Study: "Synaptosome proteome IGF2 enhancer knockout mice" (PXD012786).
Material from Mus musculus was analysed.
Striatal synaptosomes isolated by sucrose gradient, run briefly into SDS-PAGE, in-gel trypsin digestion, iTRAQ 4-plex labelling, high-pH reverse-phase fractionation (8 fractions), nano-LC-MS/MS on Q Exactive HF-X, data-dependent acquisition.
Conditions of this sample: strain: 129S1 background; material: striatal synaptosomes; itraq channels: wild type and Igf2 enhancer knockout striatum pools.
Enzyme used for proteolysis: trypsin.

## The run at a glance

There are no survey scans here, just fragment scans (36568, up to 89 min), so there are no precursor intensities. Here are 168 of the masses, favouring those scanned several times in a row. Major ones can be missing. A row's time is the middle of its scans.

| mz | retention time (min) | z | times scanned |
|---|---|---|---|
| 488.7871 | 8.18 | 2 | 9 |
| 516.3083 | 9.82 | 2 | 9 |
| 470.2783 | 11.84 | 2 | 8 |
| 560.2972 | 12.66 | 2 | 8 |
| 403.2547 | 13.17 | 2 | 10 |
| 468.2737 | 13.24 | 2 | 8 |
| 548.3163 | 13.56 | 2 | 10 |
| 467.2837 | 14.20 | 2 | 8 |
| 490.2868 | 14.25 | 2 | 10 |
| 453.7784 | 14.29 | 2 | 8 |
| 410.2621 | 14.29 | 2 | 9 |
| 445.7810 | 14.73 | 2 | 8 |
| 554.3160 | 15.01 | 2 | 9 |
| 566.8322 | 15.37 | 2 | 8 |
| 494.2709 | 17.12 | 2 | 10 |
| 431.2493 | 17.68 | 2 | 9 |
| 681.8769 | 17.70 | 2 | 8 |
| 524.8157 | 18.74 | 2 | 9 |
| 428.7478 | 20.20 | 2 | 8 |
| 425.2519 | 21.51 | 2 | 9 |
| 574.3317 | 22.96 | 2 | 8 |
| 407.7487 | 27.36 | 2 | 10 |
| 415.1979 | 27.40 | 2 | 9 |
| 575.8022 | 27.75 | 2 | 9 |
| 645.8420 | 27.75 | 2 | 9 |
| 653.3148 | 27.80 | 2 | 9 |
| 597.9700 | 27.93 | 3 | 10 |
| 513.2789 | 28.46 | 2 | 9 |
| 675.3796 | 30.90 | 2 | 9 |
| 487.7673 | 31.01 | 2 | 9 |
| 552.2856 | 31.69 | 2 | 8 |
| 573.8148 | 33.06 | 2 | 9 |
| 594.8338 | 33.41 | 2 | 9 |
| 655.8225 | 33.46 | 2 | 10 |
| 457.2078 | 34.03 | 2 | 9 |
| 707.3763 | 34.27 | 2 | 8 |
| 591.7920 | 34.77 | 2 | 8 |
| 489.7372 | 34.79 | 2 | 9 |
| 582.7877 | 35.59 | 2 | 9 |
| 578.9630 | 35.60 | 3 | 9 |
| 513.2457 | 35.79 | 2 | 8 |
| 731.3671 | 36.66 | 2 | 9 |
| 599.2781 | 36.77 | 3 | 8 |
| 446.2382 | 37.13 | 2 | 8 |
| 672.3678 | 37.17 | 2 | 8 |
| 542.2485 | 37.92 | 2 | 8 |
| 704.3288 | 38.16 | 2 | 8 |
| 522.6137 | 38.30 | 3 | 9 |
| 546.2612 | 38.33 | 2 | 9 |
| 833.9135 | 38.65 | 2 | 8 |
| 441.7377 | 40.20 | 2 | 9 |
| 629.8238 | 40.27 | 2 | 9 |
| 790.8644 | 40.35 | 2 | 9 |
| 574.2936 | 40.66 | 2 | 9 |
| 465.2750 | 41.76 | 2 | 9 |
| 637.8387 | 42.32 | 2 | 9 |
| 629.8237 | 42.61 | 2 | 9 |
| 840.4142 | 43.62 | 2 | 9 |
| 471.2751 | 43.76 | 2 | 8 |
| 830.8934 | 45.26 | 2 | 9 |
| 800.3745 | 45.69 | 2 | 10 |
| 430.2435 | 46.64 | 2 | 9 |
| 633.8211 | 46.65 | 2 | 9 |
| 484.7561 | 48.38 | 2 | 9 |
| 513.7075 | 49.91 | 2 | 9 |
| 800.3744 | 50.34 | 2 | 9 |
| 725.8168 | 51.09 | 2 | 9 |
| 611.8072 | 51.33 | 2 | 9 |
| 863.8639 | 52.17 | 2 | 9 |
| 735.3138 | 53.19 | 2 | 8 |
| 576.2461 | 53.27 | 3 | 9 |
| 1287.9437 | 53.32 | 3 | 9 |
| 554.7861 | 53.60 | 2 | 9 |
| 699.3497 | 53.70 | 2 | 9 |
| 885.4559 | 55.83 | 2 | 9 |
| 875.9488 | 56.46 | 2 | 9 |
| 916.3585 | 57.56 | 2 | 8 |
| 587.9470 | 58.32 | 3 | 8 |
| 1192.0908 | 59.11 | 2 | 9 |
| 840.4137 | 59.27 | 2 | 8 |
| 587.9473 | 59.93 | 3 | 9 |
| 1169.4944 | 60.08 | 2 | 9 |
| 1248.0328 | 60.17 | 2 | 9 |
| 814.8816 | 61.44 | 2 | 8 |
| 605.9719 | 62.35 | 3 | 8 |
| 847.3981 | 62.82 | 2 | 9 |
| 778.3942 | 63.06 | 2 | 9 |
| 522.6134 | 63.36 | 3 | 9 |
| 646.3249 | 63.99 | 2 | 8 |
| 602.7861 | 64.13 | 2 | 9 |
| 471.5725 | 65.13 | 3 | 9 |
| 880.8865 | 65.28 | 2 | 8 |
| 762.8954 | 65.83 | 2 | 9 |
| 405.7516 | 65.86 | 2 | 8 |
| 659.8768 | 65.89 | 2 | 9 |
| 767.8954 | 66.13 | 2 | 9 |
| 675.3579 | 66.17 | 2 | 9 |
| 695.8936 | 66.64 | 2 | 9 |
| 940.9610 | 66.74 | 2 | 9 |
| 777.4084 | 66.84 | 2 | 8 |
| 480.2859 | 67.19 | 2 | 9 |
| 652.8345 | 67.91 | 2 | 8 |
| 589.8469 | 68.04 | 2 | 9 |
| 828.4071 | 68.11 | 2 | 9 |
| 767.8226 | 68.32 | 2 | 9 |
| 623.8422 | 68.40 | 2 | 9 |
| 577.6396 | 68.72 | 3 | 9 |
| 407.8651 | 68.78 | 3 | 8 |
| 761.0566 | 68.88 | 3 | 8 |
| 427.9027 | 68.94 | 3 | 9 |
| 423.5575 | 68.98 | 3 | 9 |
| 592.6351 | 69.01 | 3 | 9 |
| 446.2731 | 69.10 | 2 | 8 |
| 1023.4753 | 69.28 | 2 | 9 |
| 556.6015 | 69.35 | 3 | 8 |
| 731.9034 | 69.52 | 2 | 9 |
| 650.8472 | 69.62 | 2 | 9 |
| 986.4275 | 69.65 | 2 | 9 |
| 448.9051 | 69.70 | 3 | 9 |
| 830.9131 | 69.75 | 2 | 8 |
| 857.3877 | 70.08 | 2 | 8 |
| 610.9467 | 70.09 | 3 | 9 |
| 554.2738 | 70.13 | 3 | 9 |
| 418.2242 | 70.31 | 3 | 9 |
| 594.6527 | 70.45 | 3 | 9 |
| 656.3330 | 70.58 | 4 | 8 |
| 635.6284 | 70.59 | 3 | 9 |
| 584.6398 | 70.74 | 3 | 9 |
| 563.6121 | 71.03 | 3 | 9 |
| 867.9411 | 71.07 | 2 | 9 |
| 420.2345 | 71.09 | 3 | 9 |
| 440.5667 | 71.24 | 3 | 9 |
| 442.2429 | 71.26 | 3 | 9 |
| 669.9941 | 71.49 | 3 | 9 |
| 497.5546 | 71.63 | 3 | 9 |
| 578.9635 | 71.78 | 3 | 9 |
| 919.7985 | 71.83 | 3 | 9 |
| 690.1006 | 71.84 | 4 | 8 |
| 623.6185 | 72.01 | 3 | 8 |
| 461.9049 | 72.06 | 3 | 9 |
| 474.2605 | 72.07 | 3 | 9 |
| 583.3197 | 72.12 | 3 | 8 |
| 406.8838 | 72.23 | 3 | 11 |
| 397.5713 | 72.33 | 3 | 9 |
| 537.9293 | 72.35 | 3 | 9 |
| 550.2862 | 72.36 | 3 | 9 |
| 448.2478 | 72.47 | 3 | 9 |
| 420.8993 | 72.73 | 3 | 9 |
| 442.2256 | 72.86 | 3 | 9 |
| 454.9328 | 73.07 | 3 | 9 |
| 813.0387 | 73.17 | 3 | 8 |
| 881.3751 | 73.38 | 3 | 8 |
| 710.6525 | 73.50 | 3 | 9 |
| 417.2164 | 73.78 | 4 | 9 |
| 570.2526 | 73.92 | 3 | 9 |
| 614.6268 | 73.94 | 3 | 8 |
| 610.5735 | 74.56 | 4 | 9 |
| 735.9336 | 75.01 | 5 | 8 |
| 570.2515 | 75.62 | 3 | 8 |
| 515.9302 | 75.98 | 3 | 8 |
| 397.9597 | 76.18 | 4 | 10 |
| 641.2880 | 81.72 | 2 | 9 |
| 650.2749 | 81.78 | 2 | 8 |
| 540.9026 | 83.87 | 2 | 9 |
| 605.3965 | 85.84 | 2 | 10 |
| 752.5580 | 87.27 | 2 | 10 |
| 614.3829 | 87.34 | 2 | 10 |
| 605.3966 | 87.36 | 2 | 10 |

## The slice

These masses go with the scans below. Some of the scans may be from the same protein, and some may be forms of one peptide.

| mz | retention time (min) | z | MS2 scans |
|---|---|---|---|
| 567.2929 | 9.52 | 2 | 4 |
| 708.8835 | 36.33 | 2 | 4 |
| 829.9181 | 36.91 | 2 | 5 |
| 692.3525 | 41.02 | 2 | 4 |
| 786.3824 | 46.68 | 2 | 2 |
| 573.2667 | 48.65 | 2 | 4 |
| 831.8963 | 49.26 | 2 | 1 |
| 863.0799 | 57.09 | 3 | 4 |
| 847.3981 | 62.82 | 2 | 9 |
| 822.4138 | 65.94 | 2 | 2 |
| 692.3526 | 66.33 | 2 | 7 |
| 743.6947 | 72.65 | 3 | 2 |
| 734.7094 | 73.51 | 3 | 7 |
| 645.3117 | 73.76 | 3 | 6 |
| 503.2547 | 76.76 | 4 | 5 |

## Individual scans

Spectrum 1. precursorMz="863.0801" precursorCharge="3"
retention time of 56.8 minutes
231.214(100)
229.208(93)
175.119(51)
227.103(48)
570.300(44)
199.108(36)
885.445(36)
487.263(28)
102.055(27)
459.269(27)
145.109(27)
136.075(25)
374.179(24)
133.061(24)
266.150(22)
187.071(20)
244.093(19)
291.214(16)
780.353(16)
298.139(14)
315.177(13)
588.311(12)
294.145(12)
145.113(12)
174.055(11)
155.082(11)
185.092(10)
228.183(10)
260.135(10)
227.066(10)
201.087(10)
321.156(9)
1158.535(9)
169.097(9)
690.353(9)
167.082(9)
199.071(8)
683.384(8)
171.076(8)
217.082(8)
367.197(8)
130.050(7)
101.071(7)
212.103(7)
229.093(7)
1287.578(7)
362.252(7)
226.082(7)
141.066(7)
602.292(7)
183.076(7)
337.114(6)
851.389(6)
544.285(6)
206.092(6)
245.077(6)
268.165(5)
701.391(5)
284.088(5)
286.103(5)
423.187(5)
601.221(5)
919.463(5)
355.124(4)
Peak identities: 175.119: y1 +R; 602.292: y4 +TYY; 885.445: y7 +PSV; 1158.535: y10 +GSE; 1287.578: y11 +E; 321.156: y2-NH3; 294.145: b3-H2O; 423.187: b4-H2O; 102.055: imm. E; 136.075: imm. Y; 145.109: whole tag
Proposed peptide: [Acetyl]-ATPEASGSGEK[iTRAQ4plex]VEGSEPSVTYYR
Probability: 60%
Could also be: none in contention
From: Cytochrome b5 type B (Cyb5b, Q9CQX2), if the peptide is right

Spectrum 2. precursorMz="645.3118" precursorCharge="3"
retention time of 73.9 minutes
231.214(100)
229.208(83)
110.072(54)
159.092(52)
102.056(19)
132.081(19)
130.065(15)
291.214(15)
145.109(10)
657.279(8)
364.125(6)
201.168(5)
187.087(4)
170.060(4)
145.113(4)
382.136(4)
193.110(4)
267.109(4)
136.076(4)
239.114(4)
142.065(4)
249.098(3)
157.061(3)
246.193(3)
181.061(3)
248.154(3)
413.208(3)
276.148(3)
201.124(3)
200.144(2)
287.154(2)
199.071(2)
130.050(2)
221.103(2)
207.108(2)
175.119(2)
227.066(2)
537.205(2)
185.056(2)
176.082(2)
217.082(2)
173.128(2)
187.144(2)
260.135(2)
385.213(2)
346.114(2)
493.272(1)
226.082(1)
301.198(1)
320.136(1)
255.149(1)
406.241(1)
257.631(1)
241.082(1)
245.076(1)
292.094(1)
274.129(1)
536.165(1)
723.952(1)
Peak identities: 291.214: y1 +K[iTRAQ4plex]; 406.241: y2 +D; 493.272: y3 +S; 276.148: b1 +[iTRAQ4plex]-M; 413.208: b2 +H; 207.108: b2^2; 657.279: b4 +ED; 320.136: b4-H2O^2; 248.154: a1; 385.213: a2; 364.125: int(HED-H2O); 382.136: int(HED); 102.056: imm. E; 110.072: imm. H; 159.092: imm. W; 145.109: whole tag
Proposed peptide: [iTRAQ4plex]-MHEDINEEWISDK[iTRAQ4plex]
Probability: 99%
Could also be: none in contention
From: NADH-ubiquinone oxidoreductase 75 kDa subunit, mitochondrial (Ndufs1, Q91VD9)

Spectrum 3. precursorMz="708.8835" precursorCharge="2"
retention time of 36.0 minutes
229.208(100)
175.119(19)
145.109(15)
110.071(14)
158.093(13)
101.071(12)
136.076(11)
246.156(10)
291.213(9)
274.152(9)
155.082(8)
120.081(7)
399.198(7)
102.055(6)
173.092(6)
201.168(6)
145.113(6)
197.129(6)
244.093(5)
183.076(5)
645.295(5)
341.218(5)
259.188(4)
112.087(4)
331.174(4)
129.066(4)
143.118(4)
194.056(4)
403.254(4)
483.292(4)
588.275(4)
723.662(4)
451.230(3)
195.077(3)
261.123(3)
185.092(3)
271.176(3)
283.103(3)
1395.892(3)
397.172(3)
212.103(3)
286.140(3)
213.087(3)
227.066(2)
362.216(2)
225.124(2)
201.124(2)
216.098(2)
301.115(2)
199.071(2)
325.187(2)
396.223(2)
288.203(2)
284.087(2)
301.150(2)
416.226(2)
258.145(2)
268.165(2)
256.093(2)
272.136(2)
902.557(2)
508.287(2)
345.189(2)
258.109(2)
Peak identities: 175.119: y1 +R; 288.203: y2 +L; 274.152: b1 +[iTRAQ4plex]-E; 345.189: b2 +A; 588.275: b4 +QD; 645.295: b5 +G; 158.093: y1-NH3; 271.176: y2-NH3; 246.156: a1; 101.071: imm. Q; 102.055: imm. E; 112.087: imm. R-NH3; 145.109: whole tag
Proposed peptide: [iTRAQ4plex]-EAQDGLATAQLR
Probability: 99%
Could also be: none in contention
From: Liprin-alpha-3 (Ppfia3, P60469)

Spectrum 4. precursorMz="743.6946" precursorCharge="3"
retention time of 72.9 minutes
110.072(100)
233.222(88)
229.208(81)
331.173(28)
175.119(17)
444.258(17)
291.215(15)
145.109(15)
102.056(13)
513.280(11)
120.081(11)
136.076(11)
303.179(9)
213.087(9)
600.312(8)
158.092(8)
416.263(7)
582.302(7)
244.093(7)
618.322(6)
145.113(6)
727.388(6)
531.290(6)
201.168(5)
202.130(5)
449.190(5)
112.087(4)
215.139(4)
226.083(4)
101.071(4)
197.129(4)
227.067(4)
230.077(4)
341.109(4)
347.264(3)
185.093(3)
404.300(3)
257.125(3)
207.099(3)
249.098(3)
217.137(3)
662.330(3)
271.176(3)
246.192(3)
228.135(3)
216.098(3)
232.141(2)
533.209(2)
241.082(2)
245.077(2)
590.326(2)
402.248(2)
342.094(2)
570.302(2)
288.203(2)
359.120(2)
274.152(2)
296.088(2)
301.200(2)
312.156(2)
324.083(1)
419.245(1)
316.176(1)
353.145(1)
Peak identities: 175.119: y1 +R; 288.203: y2 +L; 419.245: y3 +M; 662.330: y5 +NE; 202.130: b1 +[iTRAQ4plex]-G; 331.173: b2 +E; 444.258: b3 +I; 531.290: b4 +S; 618.322: b5 +S; 158.092: y1-NH3; 271.176: y2-NH3; 513.280: b4-H2O; 600.312: b5-H2O; 303.179: a2; 416.263: a3; 590.326: a5; 341.109: int(DNE-H2O); 359.120: int(DNE); 101.071: imm. Q; 102.056: imm. E; 110.072: imm. H; 112.087: imm. R-NH3; 145.109: whole tag
Proposed peptide: [iTRAQ4plex]-GEISSHELNNVQDNEMLR
Probability: 99%
Could also be: none in contention
From: Sodium/hydrogen exchanger 6 (Slc9a6, A1L3P4)

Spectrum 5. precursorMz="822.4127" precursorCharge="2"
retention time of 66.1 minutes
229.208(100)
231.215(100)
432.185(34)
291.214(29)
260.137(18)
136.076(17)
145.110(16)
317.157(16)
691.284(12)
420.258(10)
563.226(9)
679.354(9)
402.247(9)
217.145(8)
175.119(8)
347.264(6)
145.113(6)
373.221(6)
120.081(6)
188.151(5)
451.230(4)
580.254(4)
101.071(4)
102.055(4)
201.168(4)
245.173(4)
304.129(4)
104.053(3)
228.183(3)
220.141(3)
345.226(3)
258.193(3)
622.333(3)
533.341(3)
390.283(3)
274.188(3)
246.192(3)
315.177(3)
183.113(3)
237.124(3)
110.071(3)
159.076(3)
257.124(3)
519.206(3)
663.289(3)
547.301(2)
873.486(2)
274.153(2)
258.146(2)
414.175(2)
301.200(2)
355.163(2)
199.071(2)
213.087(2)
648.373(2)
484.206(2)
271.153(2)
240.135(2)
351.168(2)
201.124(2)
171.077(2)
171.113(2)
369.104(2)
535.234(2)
Peak identities: 291.214: y1 +K[iTRAQ4plex]; 420.258: y2 +E; 533.341: y3 +I; 317.157: b2 +[iTRAQ4plex]-GN[Deamidated]; 432.185: b3 +D; 563.226: b4 +M; 691.284: b5 +Q; 274.188: y1-NH3; 402.247: y2-H2O; 414.175: b3-H2O; 535.234: a4; 663.289: a5; 240.135: int(VGT-H2O); 258.146: int(VGT); 101.071: imm. Q; 102.055: imm. E; 104.053: imm. M; 136.076: imm. Y; 145.110: whole tag
Proposed peptide: [iTRAQ4plex]-GN[Deamidated]DMQVGTYIEK[iTRAQ4plex]
Probability: 98%
Could also be: none in contention
From: NADH-ubiquinone oxidoreductase 75 kDa subunit, mitochondrial (Ndufs1, Q91VD9)

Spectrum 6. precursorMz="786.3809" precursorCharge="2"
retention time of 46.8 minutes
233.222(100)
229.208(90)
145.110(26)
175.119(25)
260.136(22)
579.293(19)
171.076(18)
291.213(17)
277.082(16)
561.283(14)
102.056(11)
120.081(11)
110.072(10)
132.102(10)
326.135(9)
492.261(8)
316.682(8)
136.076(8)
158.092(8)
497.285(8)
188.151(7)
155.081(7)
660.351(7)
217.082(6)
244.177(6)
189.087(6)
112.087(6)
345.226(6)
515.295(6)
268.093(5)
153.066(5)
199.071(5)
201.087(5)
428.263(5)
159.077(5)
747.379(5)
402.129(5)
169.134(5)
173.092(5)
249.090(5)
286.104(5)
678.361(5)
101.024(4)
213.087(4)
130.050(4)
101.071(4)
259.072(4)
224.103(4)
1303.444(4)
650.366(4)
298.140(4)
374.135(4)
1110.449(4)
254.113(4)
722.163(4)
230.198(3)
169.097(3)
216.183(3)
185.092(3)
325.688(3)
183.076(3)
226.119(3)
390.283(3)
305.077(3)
Peak identities: 132.102: y1 +L; 244.177: b1 +[iTRAQ4plex]-V; 345.226: b2 +T; 492.261: b3 +M[Oxidation]; 579.293: b4 +S; 678.361: b5 +V; 428.263: b3-CH4SO; 515.295: b4-CH4SO; 561.283: b4-H2O; 660.351: b5-H2O; 747.379: b6-H2O; 216.183: a1; 650.366: a5; 102.056: imm. E; 145.110: whole tag
Proposed peptide: [iTRAQ4plex]-VTM[Oxidation]SVSTDTSAEAL
Probability: 90%
Could also be: none in contention
From: Cannabinoid receptor 1 (Cnr1, P47746)

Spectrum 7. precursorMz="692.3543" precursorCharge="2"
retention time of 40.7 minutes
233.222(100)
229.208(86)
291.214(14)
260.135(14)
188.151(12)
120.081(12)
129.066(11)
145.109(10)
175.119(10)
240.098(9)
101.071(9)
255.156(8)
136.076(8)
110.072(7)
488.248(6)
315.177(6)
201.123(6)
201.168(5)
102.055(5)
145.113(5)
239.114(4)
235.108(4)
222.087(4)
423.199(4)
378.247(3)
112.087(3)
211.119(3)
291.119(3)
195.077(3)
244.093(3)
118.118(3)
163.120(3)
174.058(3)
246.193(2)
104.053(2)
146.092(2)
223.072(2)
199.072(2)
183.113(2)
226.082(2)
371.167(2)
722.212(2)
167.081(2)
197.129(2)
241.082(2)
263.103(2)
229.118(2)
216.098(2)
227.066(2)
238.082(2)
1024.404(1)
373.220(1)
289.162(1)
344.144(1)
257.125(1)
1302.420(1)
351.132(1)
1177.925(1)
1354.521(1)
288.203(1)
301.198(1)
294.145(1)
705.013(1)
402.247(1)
Peak identities: 291.214: y1 +K[iTRAQ4plex]; 378.247: y2 +S; 260.135: b1 +[iTRAQ4plex]-D; 373.220: b2 +L; 488.248: b3 +D; 120.081: imm. F; 145.109: whole tag
Proposed peptide: [iTRAQ4plex]-DLDFANDASK[iTRAQ4plex]
Probability: 45%
Could also be: none in contention
From: Inositol 1,4,5-trisphosphate-gated calcium channel ITPR1 (Itpr1, P11881), if the peptide is right

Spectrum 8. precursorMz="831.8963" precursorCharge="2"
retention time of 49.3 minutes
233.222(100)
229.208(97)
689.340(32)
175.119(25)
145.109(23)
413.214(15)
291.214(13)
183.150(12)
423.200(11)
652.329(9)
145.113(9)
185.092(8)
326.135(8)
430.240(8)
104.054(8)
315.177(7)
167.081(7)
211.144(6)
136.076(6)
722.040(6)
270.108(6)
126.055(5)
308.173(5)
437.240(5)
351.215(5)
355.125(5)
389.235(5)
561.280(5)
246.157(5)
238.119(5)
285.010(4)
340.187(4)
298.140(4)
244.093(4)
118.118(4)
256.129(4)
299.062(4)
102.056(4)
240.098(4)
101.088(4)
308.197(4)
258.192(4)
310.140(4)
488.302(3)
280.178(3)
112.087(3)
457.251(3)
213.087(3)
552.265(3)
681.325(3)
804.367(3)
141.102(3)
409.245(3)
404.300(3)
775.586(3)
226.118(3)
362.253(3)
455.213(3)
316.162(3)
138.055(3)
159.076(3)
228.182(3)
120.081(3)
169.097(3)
Peak identities: 175.119: y1 +R; 246.157: y2 +A; 430.240: y4 +PS; 561.280: y5 +M; 689.340: y7 +GA; 804.367: y8 +D; 308.173: b1 +[iTRAQ4plex]-Y; 423.200: b2 +D; 315.177: y3-H2O; 316.162: y3-NH3; 413.214: y4-NH3; 280.178: a1; 238.119: int(PSA-H2O); 244.093: int(DGA); 256.129: int(PSA); 308.197: int(PPL); 310.140: int(DPP); 340.187: int(PLE); 437.240: int(PPLE); 455.213: int(PLED); 552.265: int(PPLED); 102.056: imm. E; 104.054: imm. M; 112.087: imm. R-NH3; 136.076: imm. Y; 145.109: whole tag
Proposed peptide: [iTRAQ4plex]-YDPPLEDGAMPSAR
Probability: 99%
Could also be: none in contention
From: F-actin-capping protein subunit beta (Capzb, P47757)

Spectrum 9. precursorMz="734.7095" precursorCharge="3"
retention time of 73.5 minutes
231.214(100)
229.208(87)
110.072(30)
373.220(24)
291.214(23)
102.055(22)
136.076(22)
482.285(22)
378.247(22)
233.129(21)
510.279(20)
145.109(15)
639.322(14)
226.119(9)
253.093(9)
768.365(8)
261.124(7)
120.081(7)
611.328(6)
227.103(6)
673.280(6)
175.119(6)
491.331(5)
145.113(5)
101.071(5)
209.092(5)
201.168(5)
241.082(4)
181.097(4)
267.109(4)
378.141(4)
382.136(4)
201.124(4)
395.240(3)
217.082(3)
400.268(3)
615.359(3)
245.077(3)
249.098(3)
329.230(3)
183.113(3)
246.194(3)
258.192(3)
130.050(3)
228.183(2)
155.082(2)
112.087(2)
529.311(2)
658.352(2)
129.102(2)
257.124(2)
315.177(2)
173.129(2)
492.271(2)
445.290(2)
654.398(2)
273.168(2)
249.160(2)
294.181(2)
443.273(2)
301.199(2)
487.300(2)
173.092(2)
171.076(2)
Peak identities: 291.214: y1 +K[iTRAQ4plex]; 378.247: y2 +S; 491.331: y3 +L; 654.398: y4 +Y; 258.192: b1 +[iTRAQ4plex]-L; 373.220: b2 +D; 510.279: b3 +H; 639.322: b4 +E; 768.365: b5 +E; 492.271: b3-H2O; 482.285: a3; 611.328: a4; 382.136: int(DHE); 101.071: imm. Q; 102.055: imm. E; 110.072: imm. H; 136.076: imm. Y; 145.109: whole tag
Proposed peptide: [iTRAQ4plex]-LDHEEEPQLSEPYLSK[iTRAQ4plex]
Probability: 99%
Could also be: none in contention
From: Ganglioside-induced differentiation-associated protein 1-like 1 (Gdap1l1, Q8VE33)

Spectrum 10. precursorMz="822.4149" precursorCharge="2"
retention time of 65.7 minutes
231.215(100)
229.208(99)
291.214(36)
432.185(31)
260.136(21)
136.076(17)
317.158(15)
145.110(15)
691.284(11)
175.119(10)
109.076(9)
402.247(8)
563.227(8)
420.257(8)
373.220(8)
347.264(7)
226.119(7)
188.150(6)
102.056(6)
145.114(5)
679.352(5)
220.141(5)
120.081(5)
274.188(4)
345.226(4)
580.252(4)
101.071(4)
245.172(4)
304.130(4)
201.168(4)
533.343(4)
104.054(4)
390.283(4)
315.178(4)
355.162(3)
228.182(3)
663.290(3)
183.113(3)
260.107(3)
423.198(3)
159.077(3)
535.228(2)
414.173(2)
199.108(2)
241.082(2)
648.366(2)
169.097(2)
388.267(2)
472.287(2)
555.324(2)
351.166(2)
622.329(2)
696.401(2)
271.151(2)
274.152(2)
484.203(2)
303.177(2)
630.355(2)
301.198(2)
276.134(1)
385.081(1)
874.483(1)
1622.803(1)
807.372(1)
The same precursor as scan 5 and at about the same time. Recurring here: that scan's b2, b3, b4, b5, y1, y2 and y3.
Peak identities: 291.214: y1 +K[iTRAQ4plex]; 420.257: y2 +E; 533.343: y3 +I; 696.401: y4 +Y; 317.158: b2 +[iTRAQ4plex]-GN[Deamidated]; 432.185: b3 +D; 563.227: b4 +M; 691.284: b5 +Q; 274.188: y1-NH3; 402.247: y2-H2O; 414.173: b3-H2O; 535.228: a4; 663.290: a5; 101.071: imm. Q; 102.056: imm. E; 104.054: imm. M; 136.076: imm. Y; 145.110: whole tag
Proposed peptide: [iTRAQ4plex]-GN[Deamidated]DMQVGTYIEK[iTRAQ4plex]
Probability: 98%
Could also be: none in contention
From: NADH-ubiquinone oxidoreductase 75 kDa subunit, mitochondrial (Ndufs1, Q91VD9)

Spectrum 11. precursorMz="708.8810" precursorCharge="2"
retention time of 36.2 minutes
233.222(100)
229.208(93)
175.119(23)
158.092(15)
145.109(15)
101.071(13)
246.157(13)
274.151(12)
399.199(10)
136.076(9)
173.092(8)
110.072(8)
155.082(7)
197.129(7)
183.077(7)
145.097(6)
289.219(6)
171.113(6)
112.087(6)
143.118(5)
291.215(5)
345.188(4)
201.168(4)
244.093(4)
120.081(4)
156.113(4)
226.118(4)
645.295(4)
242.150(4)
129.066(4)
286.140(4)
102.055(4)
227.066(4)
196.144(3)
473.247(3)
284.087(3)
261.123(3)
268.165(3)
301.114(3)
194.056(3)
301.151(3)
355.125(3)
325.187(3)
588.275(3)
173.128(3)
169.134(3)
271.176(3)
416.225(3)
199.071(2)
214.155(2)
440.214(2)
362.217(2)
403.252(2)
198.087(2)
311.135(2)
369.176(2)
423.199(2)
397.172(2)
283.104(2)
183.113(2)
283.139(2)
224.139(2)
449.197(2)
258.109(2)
The same precursor as scan 3 and at about the same time. The peaks in common include that scan's b1, b2, b4, b5 and y1.
Peak identities: 175.119: y1 +R; 274.151: b1 +[iTRAQ4plex]-E; 345.188: b2 +A; 473.247: b3 +Q; 588.275: b4 +D; 645.295: b5 +G; 158.092: y1-NH3; 271.176: y2-NH3; 246.157: a1; 101.071: imm. Q; 102.055: imm. E; 112.087: imm. R-NH3; 145.109: whole tag
Proposed peptide: [iTRAQ4plex]-EAQDGLATAQLR
Probability: 99%
Could also be: none in contention
From: Liprin-alpha-3 (Ppfia3, P60469)

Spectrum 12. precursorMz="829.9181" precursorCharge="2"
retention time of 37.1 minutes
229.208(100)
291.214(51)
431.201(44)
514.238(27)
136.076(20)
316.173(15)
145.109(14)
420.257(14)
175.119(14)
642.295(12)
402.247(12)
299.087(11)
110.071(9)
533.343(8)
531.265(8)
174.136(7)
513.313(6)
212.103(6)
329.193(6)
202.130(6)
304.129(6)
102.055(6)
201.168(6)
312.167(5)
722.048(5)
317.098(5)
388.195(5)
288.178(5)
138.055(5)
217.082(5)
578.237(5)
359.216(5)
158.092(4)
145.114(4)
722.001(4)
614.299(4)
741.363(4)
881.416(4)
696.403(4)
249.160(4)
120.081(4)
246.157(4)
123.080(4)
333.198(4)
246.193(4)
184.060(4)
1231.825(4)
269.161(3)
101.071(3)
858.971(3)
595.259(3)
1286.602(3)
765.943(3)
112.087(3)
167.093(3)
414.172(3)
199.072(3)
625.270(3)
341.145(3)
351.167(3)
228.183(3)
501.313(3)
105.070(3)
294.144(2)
Against scan 10, this peptide measures about 15.01 Da heavier. Shared peaks include that scan's y1, y2, y3 and y4. Moved by the same mass: that scan's b4 to 578.237.
Peak identities: 291.214: y1 +K[iTRAQ4plex]; 420.257: y2 +E; 533.343: y3 +I; 696.403: y4 +Y; 202.130: b1 +[iTRAQ4plex]-G; 316.173: b2 +N; 431.201: b3 +D; 578.237: b4 +M[Oxidation]; 402.247: y2-H2O; 414.172: b3-NH3; 514.238: b4-CH4SO; 642.295: b5-CH4SO; 741.363: b6-CH4SO; 174.136: a1; 288.178: a2; 101.071: imm. Q; 102.055: imm. E; 136.076: imm. Y; 145.109: whole tag
Proposed peptide: [iTRAQ4plex]-GNDM[Oxidation]QVGTYIEK[iTRAQ4plex]
Probability: 99%
Could also be: none in contention
From: NADH-ubiquinone oxidoreductase 75 kDa subunit, mitochondrial (Ndufs1, Q91VD9)

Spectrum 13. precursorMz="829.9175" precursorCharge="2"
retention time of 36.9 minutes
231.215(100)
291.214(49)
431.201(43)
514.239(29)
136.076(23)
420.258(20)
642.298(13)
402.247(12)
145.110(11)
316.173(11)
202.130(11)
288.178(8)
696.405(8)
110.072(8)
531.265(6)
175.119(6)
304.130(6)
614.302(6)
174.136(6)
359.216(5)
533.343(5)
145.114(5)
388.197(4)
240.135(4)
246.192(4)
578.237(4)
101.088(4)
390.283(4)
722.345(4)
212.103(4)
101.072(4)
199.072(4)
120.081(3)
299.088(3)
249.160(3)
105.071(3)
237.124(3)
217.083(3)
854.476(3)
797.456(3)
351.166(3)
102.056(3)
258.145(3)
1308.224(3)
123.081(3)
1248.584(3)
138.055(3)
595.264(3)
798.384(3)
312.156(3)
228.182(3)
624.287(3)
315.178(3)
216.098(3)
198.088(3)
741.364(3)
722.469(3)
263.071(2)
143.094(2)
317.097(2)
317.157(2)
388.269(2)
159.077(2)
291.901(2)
The same precursor as scan 12 and at about the same time. The peaks in common include scan 12's b1, b2, b3, b4, y1, y2, y3 and y4.
Peak identities: 291.214: y1 +K[iTRAQ4plex]; 420.258: y2 +E; 533.343: y3 +I; 696.405: y4 +Y; 797.456: y5 +T; 854.476: y6 +G; 202.130: b1 +[iTRAQ4plex]-G; 316.173: b2 +N; 431.201: b3 +D; 578.237: b4 +M[Oxidation]; 402.247: y2-H2O; 514.239: b4-CH4SO; 642.298: b5-CH4SO; 741.364: b6-CH4SO; 798.384: b7-CH4SO; 174.136: a1; 288.178: a2; 240.135: int(VGT-H2O); 258.145: int(VGT); 101.072: imm. Q; 102.056: imm. E; 136.076: imm. Y; 145.110: whole tag
Proposed peptide: [iTRAQ4plex]-GNDM[Oxidation]QVGTYIEK[iTRAQ4plex]
Probability: 99%
Could also be: none in contention
From: NADH-ubiquinone oxidoreductase 75 kDa subunit, mitochondrial (Ndufs1, Q91VD9)

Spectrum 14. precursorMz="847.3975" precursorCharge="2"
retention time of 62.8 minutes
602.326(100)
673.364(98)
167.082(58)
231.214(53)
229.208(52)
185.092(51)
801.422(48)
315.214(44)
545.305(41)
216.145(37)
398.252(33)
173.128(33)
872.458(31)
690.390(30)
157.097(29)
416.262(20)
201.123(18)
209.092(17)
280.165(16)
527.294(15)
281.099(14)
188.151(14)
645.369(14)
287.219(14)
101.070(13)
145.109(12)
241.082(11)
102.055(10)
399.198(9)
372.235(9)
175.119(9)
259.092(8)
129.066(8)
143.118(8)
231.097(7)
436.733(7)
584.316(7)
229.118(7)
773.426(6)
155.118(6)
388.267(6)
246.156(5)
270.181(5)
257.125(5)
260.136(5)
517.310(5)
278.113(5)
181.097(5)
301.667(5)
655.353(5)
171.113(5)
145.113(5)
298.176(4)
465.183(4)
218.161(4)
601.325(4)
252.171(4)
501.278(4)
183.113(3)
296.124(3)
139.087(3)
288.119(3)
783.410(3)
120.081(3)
Peak identities: 281.099: y2 +IC[Methylthio]; 465.183: y4 +PS; 216.145: b1 +[iTRAQ4plex]-A; 315.214: b2 +V; 416.262: b3 +T; 545.305: b4 +E; 602.326: b5 +G; 673.364: b6 +A; 801.422: b7 +Q; 872.458: b8 +A; 398.252: b3-H2O; 527.294: b4-H2O; 584.316: b5-H2O; 655.353: b6-H2O; 783.410: b7-H2O; 188.151: a1; 287.219: a2; 388.267: a3; 517.310: a4; 645.369: a6; 773.426: a7; 129.066: int(GA); 143.118: int(AV-CO); 157.097: int(PS-CO); 167.082: int(PS-H2O); 171.113: int(AV); 173.128: int(VT-CO); 183.113: int(VT-H2O); 185.092: int(PS); 201.123: int(VT); 229.118: int(VE); 231.097: int(TE); 241.082: int(EE-H2O); 257.125: int(GAQ); 259.092: int(EE); 280.165: int(PSI-H2O); 288.119: int(TEG); 298.176: int(PSI); 101.070: imm. Q; 102.055: imm. E; 145.109: whole tag
Proposed peptide: [iTRAQ4plex]-AVTEGAQAVEEPSIC[Methylthio]
Probability: 99%
Could also be: none in contention
From: NADH-ubiquinone oxidoreductase 75 kDa subunit, mitochondrial (Ndufs1, Q91VD9)

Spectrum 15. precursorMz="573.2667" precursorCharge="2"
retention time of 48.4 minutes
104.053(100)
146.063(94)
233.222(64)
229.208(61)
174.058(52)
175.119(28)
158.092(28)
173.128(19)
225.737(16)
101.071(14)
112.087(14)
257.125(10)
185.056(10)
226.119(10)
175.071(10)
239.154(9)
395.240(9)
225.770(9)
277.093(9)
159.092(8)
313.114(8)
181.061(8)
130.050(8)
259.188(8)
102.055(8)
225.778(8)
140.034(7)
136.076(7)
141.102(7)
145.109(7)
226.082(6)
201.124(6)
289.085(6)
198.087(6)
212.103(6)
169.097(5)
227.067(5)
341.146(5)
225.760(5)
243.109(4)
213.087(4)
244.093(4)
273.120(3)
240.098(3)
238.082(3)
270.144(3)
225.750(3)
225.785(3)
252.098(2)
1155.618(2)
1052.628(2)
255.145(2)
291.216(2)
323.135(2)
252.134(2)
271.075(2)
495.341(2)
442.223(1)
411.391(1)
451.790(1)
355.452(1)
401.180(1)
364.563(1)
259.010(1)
Peak identities: nothing assigned
Proposed peptide: no peptide assigned

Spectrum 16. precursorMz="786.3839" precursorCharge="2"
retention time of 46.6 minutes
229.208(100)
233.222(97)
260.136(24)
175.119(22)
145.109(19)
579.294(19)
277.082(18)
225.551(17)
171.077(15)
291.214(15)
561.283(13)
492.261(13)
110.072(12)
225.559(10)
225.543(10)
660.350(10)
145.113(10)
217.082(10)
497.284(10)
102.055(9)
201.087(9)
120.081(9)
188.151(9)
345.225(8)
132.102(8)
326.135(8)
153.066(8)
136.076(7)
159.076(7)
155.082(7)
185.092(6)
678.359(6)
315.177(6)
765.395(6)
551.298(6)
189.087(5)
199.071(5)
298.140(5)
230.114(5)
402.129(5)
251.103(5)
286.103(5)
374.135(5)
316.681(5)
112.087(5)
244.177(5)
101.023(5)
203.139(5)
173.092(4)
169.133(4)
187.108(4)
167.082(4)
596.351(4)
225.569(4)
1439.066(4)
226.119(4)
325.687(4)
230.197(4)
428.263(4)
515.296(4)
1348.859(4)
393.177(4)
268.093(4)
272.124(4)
The same precursor as scan 6 and at about the same time. The peaks in common include that scan's b1, b2, b3, b4, b5 and y1.
Peak identities: 132.102: y1 +L; 203.139: y2 +A; 244.177: b1 +[iTRAQ4plex]-V; 345.225: b2 +T; 492.261: b3 +M[Oxidation]; 579.294: b4 +S; 678.359: b5 +V; 765.395: b6 +S; 428.263: b3-CH4SO; 515.296: b4-CH4SO; 561.283: b4-H2O; 660.350: b5-H2O; 551.298: a4; 102.055: imm. E; 145.109: whole tag
Proposed peptide: [iTRAQ4plex]-VTM[Oxidation]SVSTDTSAEAL
Probability: 90%
Could also be: none in contention
From: Cannabinoid receptor 1 (Cnr1, P47746)

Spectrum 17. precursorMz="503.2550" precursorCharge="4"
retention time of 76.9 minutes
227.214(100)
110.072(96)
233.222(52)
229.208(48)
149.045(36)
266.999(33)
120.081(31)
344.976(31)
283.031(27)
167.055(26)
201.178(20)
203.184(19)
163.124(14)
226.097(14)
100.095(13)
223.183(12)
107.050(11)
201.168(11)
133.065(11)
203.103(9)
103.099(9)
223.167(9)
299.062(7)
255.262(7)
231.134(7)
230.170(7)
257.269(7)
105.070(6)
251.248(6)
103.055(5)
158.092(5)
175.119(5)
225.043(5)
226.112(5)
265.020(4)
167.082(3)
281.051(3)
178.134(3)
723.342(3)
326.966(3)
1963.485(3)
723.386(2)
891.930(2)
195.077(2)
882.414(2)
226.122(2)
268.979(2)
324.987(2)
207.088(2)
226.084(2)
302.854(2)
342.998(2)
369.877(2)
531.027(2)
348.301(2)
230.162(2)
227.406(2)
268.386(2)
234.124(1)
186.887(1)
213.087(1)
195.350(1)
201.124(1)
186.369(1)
Peak identities: nothing assigned
Proposed peptide: none found

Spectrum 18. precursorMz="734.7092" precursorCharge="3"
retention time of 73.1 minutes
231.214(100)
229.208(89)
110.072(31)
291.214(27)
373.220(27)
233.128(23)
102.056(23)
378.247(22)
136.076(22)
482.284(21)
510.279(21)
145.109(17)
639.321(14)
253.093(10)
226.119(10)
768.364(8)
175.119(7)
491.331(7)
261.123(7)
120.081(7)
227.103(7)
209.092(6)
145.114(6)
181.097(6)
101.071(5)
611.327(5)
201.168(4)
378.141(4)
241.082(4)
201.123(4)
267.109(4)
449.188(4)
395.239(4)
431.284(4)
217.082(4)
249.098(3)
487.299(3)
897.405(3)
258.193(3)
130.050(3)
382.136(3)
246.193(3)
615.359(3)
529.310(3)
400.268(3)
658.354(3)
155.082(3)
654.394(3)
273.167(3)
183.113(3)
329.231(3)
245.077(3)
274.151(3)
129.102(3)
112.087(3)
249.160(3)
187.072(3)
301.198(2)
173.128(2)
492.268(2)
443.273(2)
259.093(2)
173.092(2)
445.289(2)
The same precursor as scan 9 and at about the same time. Shared peaks include that scan's b2, b3, b4, b5, y1, y2, y3 and y4.
Peak identities: 291.214: y1 +K[iTRAQ4plex]; 378.247: y2 +S; 491.331: y3 +L; 654.394: y4 +Y; 258.193: b1 +[iTRAQ4plex]-L; 373.220: b2 +D; 510.279: b3 +H; 639.321: b4 +E; 768.364: b5 +E; 897.405: b6 +E; 492.268: b3-H2O; 482.284: a3; 611.327: a4; 382.136: int(DHE); 101.071: imm. Q; 102.056: imm. E; 110.072: imm. H; 136.076: imm. Y; 145.109: whole tag
Proposed peptide: [iTRAQ4plex]-LDHEEEPQLSEPYLSK[iTRAQ4plex]
Probability: 99%
Could also be: none in contention
From: Ganglioside-induced differentiation-associated protein 1-like 1 (Gdap1l1, Q8VE33)

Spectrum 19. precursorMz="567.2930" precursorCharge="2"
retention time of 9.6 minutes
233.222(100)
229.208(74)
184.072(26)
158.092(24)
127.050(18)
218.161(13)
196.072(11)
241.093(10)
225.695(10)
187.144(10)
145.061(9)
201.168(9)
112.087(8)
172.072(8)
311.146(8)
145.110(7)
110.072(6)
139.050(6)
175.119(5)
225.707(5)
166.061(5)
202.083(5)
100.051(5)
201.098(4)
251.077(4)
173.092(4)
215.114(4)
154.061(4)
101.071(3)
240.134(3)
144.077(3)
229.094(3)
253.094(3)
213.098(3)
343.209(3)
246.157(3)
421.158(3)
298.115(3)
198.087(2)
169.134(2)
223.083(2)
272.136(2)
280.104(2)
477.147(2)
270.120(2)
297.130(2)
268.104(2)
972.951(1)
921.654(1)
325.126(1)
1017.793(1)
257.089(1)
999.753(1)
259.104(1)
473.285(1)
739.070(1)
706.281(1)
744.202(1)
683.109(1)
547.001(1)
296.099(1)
Peak identities: nothing assigned
Proposed peptide: no confident match

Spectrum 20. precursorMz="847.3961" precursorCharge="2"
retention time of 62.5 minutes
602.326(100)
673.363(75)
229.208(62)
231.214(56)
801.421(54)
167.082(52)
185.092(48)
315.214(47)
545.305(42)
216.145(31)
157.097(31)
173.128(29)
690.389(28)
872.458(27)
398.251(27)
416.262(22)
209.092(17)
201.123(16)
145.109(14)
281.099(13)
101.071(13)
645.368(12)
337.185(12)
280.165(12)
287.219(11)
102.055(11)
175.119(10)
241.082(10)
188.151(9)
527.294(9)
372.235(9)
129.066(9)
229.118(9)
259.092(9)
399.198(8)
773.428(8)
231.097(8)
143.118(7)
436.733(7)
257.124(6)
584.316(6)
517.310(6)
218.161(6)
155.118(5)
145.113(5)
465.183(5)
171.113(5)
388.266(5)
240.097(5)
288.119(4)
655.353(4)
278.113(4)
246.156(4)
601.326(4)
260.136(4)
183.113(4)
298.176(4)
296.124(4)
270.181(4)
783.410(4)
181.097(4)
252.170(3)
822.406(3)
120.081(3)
Same precursor as scan 14 and at about the same time. Recurring here: that scan's b3, b4, b5, b6, b7, b8, y2 and y4.
Peak identities: 281.099: y2 +IC[Methylthio]; 465.183: y4 +PS; 216.145: b1 +[iTRAQ4plex]-A; 315.214: b2 +V; 416.262: b3 +T; 545.305: b4 +E; 602.326: b5 +G; 673.363: b6 +A; 801.421: b7 +Q; 872.458: b8 +A; 398.251: b3-H2O; 527.294: b4-H2O; 584.316: b5-H2O; 655.353: b6-H2O; 783.410: b7-H2O; 188.151: a1; 287.219: a2; 388.266: a3; 517.310: a4; 645.368: a6; 773.428: a7; 129.066: int(GA); 143.118: int(AV-CO); 157.097: int(PS-CO); 167.082: int(PS-H2O); 171.113: int(AV); 173.128: int(VT-CO); 183.113: int(VT-H2O); 185.092: int(PS); 201.123: int(VT); 229.118: int(VE); 231.097: int(TE); 241.082: int(EE-H2O); 257.124: int(GAQ); 259.092: int(EE); 280.165: int(PSI-H2O); 288.119: int(TEG); 298.176: int(PSI); 101.071: imm. Q; 102.055: imm. E; 145.109: whole tag
Proposed peptide: [iTRAQ4plex]-AVTEGAQAVEEPSIC[Methylthio]
Probability: 99%
Could also be: none in contention
From: NADH-ubiquinone oxidoreductase 75 kDa subunit, mitochondrial (Ndufs1, Q91VD9)

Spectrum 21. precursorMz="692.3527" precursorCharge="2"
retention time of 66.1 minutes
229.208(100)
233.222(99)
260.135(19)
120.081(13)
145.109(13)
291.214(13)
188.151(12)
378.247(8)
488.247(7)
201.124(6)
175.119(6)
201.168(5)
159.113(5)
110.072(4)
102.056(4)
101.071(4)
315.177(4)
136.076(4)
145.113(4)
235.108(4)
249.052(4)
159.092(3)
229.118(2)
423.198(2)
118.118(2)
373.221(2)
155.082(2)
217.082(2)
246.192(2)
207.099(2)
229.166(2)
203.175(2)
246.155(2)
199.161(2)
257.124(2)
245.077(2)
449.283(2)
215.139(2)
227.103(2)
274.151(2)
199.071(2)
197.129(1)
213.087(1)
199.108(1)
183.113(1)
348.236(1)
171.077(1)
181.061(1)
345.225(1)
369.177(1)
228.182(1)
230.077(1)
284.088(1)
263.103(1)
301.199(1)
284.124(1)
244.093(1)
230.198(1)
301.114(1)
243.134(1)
Peak identities: 291.214: y1 +K[iTRAQ4plex]; 378.247: y2 +S; 449.283: y3 +A; 260.135: b1 +[iTRAQ4plex]-D; 373.221: b2 +L; 488.247: b3 +D; 345.225: a2; 120.081: imm. F; 145.109: whole tag
Proposed peptide: [iTRAQ4plex]-DLDFANDASK[iTRAQ4plex]
Probability: 60%
Could also be: none in contention
From: Inositol 1,4,5-trisphosphate-gated calcium channel ITPR1 (Itpr1, P11881), if the peptide is right

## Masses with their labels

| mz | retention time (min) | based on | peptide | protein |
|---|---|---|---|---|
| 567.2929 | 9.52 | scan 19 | no label | - |
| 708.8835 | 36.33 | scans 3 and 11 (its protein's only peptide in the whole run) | [iTRAQ4plex]-EAQDGLATAQLR | Ppfia3 (rests on one peptide) |
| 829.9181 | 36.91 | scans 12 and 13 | [iTRAQ4plex]-GNDM[Oxidation]QVGTYIEK[iTRAQ4plex] | Ndufs1 |
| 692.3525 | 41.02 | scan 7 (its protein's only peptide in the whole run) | [iTRAQ4plex]-DLDFANDASK[iTRAQ4plex] (only a guess) | Itpr1, if the peptide is right (rests on one peptide) |
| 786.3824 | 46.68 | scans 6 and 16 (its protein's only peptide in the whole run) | [iTRAQ4plex]-VTM[Oxidation]SVSTDTSAEAL | Cnr1 (rests on one peptide) |
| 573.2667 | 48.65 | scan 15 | no label | - |
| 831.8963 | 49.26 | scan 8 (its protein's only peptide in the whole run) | [iTRAQ4plex]-YDPPLEDGAMPSAR | Capzb (rests on one peptide) |
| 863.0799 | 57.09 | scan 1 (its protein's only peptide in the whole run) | [Acetyl]-ATPEASGSGEK[iTRAQ4plex]VEGSEPSVTYYR (uncertain) | Cyb5b, if the peptide is right (rests on one peptide) |
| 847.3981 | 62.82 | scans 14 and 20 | [iTRAQ4plex]-AVTEGAQAVEEPSIC[Methylthio] | Ndufs1 |
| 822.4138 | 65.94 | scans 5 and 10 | [iTRAQ4plex]-GN[Deamidated]DMQVGTYIEK[iTRAQ4plex] | Ndufs1 |
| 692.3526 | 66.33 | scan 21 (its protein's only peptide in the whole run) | [iTRAQ4plex]-DLDFANDASK[iTRAQ4plex] (uncertain) | Itpr1, if the peptide is right (rests on one peptide) |
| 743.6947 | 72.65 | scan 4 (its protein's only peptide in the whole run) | [iTRAQ4plex]-GEISSHELNNVQDNEMLR | Slc9a6 (rests on one peptide) |
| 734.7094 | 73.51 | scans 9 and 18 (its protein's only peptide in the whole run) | [iTRAQ4plex]-LDHEEEPQLSEPYLSK[iTRAQ4plex] | Gdap1l1 (rests on one peptide) |
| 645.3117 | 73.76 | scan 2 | [iTRAQ4plex]-MHEDINEEWISDK[iTRAQ4plex] | Ndufs1 |
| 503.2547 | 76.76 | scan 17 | no label | - |

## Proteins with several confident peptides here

- Scans 2, 5, 10, 12, 13, 14 and 20: 3 peptides of NADH-ubiquinone oxidoreductase 75 kDa subunit, mitochondrial (Ndufs1, Q91VD9). These scans cover residues 201-212, 277-289 and 713-727 of its 727 residues.